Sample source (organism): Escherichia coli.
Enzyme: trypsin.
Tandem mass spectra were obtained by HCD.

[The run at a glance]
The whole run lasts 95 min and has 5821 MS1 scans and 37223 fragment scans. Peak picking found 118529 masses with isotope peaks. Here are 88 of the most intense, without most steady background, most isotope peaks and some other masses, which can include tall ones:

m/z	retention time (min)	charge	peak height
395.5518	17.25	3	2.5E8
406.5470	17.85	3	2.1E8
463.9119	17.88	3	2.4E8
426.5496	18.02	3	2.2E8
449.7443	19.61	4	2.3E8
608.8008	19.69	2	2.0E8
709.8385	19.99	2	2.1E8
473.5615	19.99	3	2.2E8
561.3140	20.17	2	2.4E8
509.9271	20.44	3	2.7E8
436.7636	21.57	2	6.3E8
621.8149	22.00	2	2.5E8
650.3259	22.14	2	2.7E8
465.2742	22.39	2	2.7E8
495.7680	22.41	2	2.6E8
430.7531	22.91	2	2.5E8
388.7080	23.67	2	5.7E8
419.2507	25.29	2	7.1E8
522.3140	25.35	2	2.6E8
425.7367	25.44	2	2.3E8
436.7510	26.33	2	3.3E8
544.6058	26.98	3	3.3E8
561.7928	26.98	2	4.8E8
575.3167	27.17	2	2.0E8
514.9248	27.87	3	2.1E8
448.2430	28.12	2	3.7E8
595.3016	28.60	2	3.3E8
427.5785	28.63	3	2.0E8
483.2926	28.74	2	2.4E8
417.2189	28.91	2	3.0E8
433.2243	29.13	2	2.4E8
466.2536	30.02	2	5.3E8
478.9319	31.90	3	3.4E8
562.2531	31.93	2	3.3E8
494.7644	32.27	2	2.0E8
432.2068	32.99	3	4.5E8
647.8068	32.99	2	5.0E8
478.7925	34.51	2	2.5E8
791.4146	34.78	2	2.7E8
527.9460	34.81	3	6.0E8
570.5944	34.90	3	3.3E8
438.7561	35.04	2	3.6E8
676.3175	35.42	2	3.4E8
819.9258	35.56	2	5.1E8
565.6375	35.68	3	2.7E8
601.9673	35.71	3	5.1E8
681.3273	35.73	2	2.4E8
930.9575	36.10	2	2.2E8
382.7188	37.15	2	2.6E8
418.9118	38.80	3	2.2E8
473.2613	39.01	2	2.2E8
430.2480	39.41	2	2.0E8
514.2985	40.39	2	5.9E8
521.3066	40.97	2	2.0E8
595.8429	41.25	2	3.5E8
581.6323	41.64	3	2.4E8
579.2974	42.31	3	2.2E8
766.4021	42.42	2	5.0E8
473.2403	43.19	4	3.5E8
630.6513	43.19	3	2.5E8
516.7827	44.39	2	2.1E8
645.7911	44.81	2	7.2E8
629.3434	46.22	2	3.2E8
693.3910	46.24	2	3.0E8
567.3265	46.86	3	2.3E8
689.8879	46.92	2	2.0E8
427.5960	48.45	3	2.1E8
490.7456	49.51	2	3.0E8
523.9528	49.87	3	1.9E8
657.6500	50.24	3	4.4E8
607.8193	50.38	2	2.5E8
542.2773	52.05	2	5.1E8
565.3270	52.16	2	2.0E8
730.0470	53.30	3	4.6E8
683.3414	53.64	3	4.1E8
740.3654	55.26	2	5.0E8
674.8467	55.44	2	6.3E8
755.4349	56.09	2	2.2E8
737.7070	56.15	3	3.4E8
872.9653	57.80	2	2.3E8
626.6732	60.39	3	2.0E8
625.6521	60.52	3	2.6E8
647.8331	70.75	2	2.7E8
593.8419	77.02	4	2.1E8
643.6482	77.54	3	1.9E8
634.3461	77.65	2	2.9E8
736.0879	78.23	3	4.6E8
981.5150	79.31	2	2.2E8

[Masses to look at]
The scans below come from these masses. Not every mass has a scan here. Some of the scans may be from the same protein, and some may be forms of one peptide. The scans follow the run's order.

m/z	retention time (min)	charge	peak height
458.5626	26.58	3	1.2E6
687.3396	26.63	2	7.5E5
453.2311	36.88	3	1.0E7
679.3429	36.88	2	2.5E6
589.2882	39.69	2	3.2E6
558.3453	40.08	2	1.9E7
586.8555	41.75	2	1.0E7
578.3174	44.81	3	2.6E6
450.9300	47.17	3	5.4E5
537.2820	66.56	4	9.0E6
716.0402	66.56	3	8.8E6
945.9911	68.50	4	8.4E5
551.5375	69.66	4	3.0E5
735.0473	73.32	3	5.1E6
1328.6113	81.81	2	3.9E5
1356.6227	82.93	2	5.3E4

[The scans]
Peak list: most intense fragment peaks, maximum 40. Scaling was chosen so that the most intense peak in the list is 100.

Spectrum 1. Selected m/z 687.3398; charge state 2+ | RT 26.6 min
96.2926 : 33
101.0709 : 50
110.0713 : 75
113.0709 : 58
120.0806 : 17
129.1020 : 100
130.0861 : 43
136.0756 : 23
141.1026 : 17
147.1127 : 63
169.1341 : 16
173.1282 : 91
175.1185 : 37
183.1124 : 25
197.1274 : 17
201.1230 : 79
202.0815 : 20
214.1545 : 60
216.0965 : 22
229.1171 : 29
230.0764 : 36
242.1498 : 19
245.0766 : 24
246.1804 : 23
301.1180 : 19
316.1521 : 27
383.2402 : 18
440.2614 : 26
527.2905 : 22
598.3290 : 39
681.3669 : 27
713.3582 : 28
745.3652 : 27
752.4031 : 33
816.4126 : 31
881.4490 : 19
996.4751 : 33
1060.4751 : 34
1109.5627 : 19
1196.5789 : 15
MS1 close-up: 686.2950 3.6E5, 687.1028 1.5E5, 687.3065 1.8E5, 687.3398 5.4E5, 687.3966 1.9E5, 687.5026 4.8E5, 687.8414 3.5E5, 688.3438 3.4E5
Peptide call: ISLDEAM(+15.99)ASGHVK
Conf.: 99%
Source protein: Phosphoglucomutase (pgm, P36938)
Assignments: 129.1020: y1-H2O, 173.1282: a2, 201.1230: b2, 110.0713: Imm-H, 147.1127: y1, 130.0861: y1-NH3, 598.3290: y6, 1060.4751: y10, 996.4751: y10-CH4SO, 752.4031: y8-CH4SO, 229.1171: LD internal, 681.3669: y7-CH4SO, 745.3652: y7, 316.1521: SLD internal, 440.2614: y4, 183.1124: b2-H2O, 245.0766: DE internal, 246.1804: y2, 527.2905: y5, 216.0965: ASG internal, 881.4490: y9-CH4SO, 1109.5627: y11-CH4SO, 383.2402: y3

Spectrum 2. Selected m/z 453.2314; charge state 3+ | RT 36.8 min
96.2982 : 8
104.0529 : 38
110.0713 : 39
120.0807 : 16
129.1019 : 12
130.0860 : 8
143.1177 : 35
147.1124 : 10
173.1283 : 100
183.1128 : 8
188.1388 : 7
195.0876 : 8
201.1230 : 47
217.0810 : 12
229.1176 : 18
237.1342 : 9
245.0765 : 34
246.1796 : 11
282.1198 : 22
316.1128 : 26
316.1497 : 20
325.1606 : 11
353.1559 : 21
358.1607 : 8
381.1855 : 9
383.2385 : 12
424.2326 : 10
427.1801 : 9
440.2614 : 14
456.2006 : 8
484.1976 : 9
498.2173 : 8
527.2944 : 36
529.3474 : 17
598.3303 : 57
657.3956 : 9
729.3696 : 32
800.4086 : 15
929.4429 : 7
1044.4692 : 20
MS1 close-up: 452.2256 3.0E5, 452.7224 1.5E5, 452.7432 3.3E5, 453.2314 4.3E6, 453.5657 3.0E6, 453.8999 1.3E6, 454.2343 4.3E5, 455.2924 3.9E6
Compared with scan 1, the neutral mass is about 15.99 Da lighter. The peaks in common include that scan's b2, y1, y2, y3, y4, y5 and y6. Moved by the same mass: that scan's y7 to 729.3696, y10 to 1044.4692.
Peptide call: ISLDEAMASGHVK
Conf.: 99%
Source protein: Phosphoglucomutase (pgm, P36938)
Assignments: 173.1283: a2, 598.3303: y6, 201.1230: b2, 110.0713: Imm-H, 104.0529: Imm-M, 527.2944: y5, 245.0765: DE internal, 729.3696: y7, 316.1128: DEA internal, 282.1198: SGH internal, 353.1559: ASGH internal, 1044.4692: y10, 316.1497: SLD internal, 229.1176: LD internal, 800.4086: y8, 440.2614: y4, 383.2385: y3, 217.0810: DE-CO internal, 129.1019: y1-H2O, 246.1796: y2, 147.1124: y1, 381.1855: SGHV internal, 237.1342: HV internal, 358.1607: LDE internal, 183.1128: b2-H2O, 195.0876: GH internal, 130.0860: y1-NH3, 929.4429: y9

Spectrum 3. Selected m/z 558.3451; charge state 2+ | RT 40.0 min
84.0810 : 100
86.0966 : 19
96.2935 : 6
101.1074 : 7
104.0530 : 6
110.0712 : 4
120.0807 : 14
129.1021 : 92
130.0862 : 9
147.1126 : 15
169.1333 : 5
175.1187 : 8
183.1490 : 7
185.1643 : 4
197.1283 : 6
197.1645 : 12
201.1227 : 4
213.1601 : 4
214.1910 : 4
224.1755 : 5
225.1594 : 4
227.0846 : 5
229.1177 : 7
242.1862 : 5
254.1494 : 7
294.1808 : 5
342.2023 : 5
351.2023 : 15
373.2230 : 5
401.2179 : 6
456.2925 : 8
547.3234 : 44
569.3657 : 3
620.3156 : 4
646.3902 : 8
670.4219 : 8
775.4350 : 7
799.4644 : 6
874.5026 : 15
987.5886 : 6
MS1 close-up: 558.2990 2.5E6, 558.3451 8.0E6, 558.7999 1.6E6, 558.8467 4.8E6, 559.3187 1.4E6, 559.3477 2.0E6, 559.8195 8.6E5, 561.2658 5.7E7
Peptide call: KLVEVPVGFK
Conf.: 99%
Source protein: Phosphoglucomutase (pgm, P36938)
Assignments: 84.0810: Imm-K-NH3, 129.1021: y1-H2O, 547.3234: y5, 86.0966: Imm-L/I, 351.2023: y3, 874.5026: y8, 147.1126: y1, 120.0807: Imm-F, 130.0862: y1-NH3, 646.3902: y6, 254.1494: PVG internal, 775.4350: y7, 101.1074: a1, 401.2179: PVGF internal, 987.5886: y9, 294.1808: y2, 342.2023: LVE internal, 242.1862: b2, 224.1755: b2-H2O, 225.1594: b2-NH3, 214.1910: a2, 569.3657: b5

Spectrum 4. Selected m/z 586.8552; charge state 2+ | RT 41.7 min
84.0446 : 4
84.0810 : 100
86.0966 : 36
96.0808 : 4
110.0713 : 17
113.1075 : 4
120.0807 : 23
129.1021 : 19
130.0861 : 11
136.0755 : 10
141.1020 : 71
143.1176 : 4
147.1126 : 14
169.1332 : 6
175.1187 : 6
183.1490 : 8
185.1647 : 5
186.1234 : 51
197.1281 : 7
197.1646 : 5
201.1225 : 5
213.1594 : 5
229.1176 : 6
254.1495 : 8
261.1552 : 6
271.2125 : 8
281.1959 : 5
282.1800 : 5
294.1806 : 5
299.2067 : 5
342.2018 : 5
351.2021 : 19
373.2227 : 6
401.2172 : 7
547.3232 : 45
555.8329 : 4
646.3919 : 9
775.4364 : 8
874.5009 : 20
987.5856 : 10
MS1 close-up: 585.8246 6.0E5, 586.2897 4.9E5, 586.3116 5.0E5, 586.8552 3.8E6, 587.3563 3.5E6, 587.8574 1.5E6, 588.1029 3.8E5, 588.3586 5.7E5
Compared with scan 3, the neutral mass is about 57.02 Da heavier. The peaks in common include that scan's y1, y2, y3, y5, y6, y7, y8 and y9. Shifted by that mass: that scan's b2 to 299.2067.
Peptide call: (+57.02)-KLVEVPVGFK
Conf.: 75%
Next best: K(+57.02)LVEVPVGFK (15%)
These differ only in where the modification sits.
Source protein: Phosphoglucomutase (pgm, P36938)
Assignments (top candidate): 84.0810: Imm-K-NH3, 186.1234: b1, 547.3232: y5, 86.0966: Imm-L/I, 120.0807: Imm-F, 874.5009: y8, 129.1021: y1-H2O, 351.2021: y3, 147.1126: y1, 130.0861: y1-NH3, 987.5856: y9, 646.3919: y6, 254.1495: PVG internal, 775.4364: y7, 271.2125: a2, 401.2172: PVGF internal, 197.1281: VP internal, 229.1176: VE internal, 169.1332: VP-CO internal, 294.1806: y2, 185.1647: LV-CO internal, 342.2018: LVE internal, 213.1594: LV internal, 201.1225: VE-CO internal, 282.1800: b2-NH3, 281.1959: b2-H2O, 299.2067: b2, 84.0446: Imm-E-H2O

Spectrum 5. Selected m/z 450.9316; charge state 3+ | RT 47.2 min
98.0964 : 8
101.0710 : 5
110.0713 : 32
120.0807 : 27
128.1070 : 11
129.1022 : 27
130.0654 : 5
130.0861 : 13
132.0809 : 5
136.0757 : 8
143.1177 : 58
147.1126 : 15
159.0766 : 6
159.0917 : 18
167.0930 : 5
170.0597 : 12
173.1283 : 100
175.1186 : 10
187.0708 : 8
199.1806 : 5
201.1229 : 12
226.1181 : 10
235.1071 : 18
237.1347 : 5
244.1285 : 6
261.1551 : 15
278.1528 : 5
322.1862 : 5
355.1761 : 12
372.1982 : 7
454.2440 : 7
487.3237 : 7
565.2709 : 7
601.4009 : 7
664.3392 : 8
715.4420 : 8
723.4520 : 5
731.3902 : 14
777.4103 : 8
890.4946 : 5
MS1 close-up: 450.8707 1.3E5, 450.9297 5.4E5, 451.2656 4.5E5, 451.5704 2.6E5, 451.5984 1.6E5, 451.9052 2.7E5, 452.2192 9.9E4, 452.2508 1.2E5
Peptide call: SIDALQHVLINK
Conf.: 90%
Source protein: Regulatory protein AsnC (asnC, P0ACI8)
Assignments: 173.1283: a2, 110.0713: Imm-H, 129.1022: y1-H2O, 147.1126: y1, 261.1551: y2, 130.0861: y1-NH3, 201.1229: b2, 487.3237: y4, 244.1285: y2-NH3, 101.0710: Imm-Q, 723.4520: y6

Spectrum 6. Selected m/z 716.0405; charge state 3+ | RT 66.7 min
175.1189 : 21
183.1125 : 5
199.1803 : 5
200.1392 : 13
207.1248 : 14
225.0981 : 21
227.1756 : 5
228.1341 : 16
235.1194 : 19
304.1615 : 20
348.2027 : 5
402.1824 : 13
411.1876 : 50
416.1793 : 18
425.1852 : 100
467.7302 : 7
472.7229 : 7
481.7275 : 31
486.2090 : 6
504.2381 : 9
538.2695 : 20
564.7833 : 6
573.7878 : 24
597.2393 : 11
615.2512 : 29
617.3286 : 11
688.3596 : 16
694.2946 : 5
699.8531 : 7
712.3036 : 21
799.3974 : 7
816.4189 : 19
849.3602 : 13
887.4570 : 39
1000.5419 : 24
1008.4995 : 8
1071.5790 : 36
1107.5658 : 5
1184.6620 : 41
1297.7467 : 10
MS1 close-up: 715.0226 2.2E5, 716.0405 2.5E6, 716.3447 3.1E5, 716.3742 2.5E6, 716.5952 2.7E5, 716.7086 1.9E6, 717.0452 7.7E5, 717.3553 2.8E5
Peptide call: HSFNEPHILAIAQAIAEER
Conf.: 99%
Source protein: Phosphoglucomutase (pgm, P36938)
Assignments: 425.1852: b7++, 1184.6620: y11, 887.4570: y8, 1071.5790: y10, 481.7275: b8++, 615.2512: b5, 1000.5419: y9, 573.7878: b10++, 225.0981: b2, 175.1189: y1, 712.3036: b6, 304.1615: y2, 538.2695: b9++, 816.4189: y7, 235.1194: PH internal, 416.1793: y3-NH3, 688.3596: y6, 207.1248: PH-CO internal, 849.3602: b7, 617.3286: y5, 597.2393: b5-H2O, 1297.7467: y12, 504.2381: y4, 799.3974: y7-NH3, 472.7229: b8-H2O++, 564.7833: b10-H2O++, 486.2090: b4, 348.2027: PHI internal, 694.2946: b6-H2O, 227.1756: IL internal, 199.1803: IL-CO internal

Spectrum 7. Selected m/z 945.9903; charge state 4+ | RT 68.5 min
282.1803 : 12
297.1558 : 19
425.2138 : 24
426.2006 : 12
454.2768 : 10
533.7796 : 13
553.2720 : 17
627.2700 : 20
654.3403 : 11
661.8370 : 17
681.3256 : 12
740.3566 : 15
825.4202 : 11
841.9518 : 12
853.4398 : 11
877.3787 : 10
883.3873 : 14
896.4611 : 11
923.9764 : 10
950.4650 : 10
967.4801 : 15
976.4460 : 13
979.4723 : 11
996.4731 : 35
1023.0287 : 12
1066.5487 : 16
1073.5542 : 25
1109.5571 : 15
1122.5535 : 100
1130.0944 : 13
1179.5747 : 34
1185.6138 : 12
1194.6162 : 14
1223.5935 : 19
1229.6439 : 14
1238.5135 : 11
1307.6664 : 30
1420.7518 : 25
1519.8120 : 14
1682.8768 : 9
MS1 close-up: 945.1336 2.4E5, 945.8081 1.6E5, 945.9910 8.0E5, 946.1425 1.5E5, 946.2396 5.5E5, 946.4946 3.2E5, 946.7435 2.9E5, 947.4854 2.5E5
Peptide call: AGQPAQQSDLINVAQLTAQYYVLK(+58.01)PEAGNAEHAVK
Conf.: 35%
Source protein: Phosphoglucomutase (pgm, P36938), if the peptide is right
Assignments: 1122.5535: y11, 996.4731: b10, 425.2138: b5, 627.2700: PAQQSD internal, 1223.5935: b12, 297.1558: QPA internal, 553.2720: b6, 1109.5571: b11, 883.3873: b9, 1194.6162: y21++, 1185.6138: y21-H2O++, 426.2006: YYV internal, 681.3256: b7, 896.4611: y9, 853.4398: y23+++, 825.4202: y8, 923.9764: y16++, 454.2768: y4

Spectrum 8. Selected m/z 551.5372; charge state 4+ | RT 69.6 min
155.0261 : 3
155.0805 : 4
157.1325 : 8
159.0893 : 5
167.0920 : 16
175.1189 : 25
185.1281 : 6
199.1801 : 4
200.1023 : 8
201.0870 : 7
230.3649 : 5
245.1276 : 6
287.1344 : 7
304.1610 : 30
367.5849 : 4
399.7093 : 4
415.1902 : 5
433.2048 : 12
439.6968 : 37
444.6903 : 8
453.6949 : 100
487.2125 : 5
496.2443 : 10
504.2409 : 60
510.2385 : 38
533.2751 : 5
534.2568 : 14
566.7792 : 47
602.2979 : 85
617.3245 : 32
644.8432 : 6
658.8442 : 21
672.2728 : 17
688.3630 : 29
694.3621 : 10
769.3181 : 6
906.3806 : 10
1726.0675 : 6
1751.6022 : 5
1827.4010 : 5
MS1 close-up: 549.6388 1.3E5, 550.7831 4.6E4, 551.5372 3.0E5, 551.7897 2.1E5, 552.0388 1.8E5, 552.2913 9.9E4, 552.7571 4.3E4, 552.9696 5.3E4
Compared with scan 6, this peptide measures about 57.02 Da heavier. Recurring here: scan 6's y1, y2, y4, y5 and y6. Moved by the same mass, divided by the ion's charge: that scan's b5 to 672.2728, b6 to 769.3181, b7 to 906.3806, b7++ to 453.6949, b8++ to 510.2385.
Peptide call: (+57.02)-HSFNEPHILAIAQAIAEER
Conf.: 60%
Next best: H(+57.02)SFNEPHILAIAQAIAEER (10%)
These differ only in where the modification sits.
Source protein: Phosphoglucomutase (pgm, P36938), if the peptide is right
Assignments (top candidate): 453.6949: b7++, 602.2979: b10++, 504.2409: y4, 566.7792: b9++, 510.2385: b8++, 617.3245: y5, 304.1610: y2, 688.3630: y6, 175.1189: y1, 658.8442: b11++, 672.2728: b5, 167.0920: a1, 433.2048: y3, 694.3621: b12++, 906.3806: b7, 157.1325: LA-CO internal, 444.6903: b7-H2O++, 200.1023: AQ internal, 287.1344: y2-NH3, 201.0870: AE internal, 769.3181: b6, 185.1281: LA internal, 415.1902: y3-H2O, 487.2125: y4-NH3, 399.7093: y7-H2O++

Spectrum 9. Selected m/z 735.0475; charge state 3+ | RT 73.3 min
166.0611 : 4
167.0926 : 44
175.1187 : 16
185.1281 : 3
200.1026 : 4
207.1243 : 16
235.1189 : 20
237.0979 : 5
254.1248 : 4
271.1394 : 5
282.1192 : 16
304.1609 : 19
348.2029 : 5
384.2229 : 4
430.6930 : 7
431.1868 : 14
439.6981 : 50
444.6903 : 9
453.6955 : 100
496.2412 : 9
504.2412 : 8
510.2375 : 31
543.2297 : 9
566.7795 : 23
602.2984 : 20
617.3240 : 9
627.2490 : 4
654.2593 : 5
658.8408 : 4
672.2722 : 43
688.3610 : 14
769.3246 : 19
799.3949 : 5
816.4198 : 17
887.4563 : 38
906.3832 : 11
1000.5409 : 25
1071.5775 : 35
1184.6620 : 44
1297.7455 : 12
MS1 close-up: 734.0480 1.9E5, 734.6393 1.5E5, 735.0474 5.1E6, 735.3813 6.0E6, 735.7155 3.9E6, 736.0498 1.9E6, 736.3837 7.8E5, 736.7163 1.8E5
Against scan 6, the neutral mass is about 57.02 Da heavier. Shared peaks include that scan's y5, y6, y7, y8, y9, y10, y11 and y12. Moved by the same mass: that scan's b2 to 282.1192, b4 to 543.2297, b5 to 672.2722, b6 to 769.3246, b7 to 906.3832.
Peptide call: (+57.02)-HSFNEPHILAIAQAIAEER
Conf.: 50%
Next best: H(+57.02)SFNEPHILAIAQAIAEER (20%)
These differ only in where the modification sits.
Source protein: Phosphoglucomutase (pgm, P36938), if the peptide is right
Assignments (top candidate): 453.6955: b7++, 1184.6620: y11, 167.0926: a1, 672.2722: b5, 887.4563: y8, 1071.5775: y10, 510.2375: b8++, 1000.5409: y9, 566.7795: b9++, 602.2984: b10++, 235.1189: PH internal, 769.3246: b6, 304.1609: y2, 816.4198: y7, 282.1192: b2, 175.1187: y1, 207.1243: PH-CO internal, 688.3610: y6, 1297.7455: y12, 906.3832: b7, 543.2297: b4, 444.6903: b7-H2O++, 617.3240: y5, 504.2412: y4, 271.1394: AQA internal, 348.2029: PHI internal, 654.2593: b5-H2O, 799.3949: y7-NH3, 200.1026: AQ internal, 254.1248: a2, 384.2229: AIAQ internal, 658.8408: b11++, 185.1281: LA internal

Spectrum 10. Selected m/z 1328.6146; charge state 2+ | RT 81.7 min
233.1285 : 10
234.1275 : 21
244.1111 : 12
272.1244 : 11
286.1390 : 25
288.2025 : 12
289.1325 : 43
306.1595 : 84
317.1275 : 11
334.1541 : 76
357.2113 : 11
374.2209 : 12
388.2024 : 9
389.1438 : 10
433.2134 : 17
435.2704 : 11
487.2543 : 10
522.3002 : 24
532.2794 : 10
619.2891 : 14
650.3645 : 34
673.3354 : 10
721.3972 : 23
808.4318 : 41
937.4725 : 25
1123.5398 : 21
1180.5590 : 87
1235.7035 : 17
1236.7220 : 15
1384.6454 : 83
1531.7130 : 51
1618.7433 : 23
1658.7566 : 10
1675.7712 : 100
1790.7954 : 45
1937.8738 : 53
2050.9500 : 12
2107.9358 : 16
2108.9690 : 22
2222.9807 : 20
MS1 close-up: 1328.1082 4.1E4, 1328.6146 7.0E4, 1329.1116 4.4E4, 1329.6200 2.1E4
Peptide call: WFVDGLFDGSFGFGGEESAGASFLR isolated at M+1
Conf.: 99%
Source protein: Phosphoglucomutase (pgm, P36938)
Assignments: 1675.7712: y17, 1180.5590: y12, 306.1595: a2, 1384.6454: y14, 334.1541: b2, 1937.8738: y19, 1531.7130: y15, 1790.7954: y18, 808.4318: y8, 650.3645: y6, 286.1390: DGL internal, 937.4725: y9, 522.3002: y4, 1618.7433: y16, 721.3972: y7, 1123.5398: y11, 2222.9807: y22, 288.2025: y2, 2050.9500: y20, 435.2704: y3, 272.1244: VDG internal, 1658.7566: y17-NH3

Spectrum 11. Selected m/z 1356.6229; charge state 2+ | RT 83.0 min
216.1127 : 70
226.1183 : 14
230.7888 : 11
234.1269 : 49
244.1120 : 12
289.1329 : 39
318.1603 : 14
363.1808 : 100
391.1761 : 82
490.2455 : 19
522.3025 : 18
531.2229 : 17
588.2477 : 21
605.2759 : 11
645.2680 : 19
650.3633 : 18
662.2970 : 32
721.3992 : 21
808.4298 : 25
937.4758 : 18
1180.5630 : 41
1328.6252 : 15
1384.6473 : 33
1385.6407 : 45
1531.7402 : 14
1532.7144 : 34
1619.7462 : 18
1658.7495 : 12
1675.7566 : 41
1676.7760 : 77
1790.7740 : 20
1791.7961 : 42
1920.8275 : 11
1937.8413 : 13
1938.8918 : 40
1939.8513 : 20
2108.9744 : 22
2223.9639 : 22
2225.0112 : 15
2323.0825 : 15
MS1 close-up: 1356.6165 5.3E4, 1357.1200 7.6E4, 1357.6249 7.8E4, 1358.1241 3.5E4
Peptide call: (+57.02)-WFVDGLFDGSFGFGGEESAGASFLR
Conf.: 85%
Source protein: Phosphoglucomutase (pgm, P36938)
Assignments: 363.1808: a2, 391.1761: b2, 216.1127: a1, 1385.6407: b12, 1675.7566: y17, 1180.5630: y12, 1532.7144: b13, 1384.6473: y14, 662.2970: b5, 808.4298: y8, 721.3992: y7, 1790.7740: y18, 490.2455: b3, 937.4758: y9, 522.3025: y4, 650.3633: y6, 1531.7402: y15, 1937.8413: y19, 1658.7495: y17-NH3, 244.1120: b1, 605.2759: b4, 1920.8275: y19-NH3

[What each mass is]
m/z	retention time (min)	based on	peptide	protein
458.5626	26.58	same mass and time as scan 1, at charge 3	ISLDEAM(+15.99)ASGHVK	pgm
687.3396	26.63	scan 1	ISLDEAM(+15.99)ASGHVK	pgm
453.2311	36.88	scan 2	ISLDEAMASGHVK	pgm
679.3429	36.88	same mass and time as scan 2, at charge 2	ISLDEAMASGHVK	pgm
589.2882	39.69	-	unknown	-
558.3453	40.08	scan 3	KLVEVPVGFK	pgm
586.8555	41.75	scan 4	(+57.02)-KLVEVPVGFK (site uncertain)	pgm
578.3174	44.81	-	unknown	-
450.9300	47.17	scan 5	SIDALQHVLINK	asnC
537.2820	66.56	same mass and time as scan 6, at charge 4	HSFNEPHILAIAQAIAEER	pgm
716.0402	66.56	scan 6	HSFNEPHILAIAQAIAEER	pgm
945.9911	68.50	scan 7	AGQPAQQSDLINVAQLTAQYYVLK(+58.01)PEAGNAEHAVK (only a guess)	pgm, if the peptide is right
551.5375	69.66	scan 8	(+57.02)-HSFNEPHILAIAQAIAEER (uncertain)	pgm, if the peptide is right
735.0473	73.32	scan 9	(+57.02)-HSFNEPHILAIAQAIAEER (uncertain)	pgm, if the peptide is right
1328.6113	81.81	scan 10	WFVDGLFDGSFGFGGEESAGASFLR isolated at M+1	pgm
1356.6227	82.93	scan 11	(+57.02)-WFVDGLFDGSFGFGGEESAGASFLR	pgm

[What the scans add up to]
- Scans 1, 2, 3, 4, 6, 10 and 11: 4 peptides of Phosphoglucomutase (pgm, P36938). These scans cover residues 54-72, 191-203 and 365-399 of its 546 residues. Scans 7, 8 and 9 may belong here too.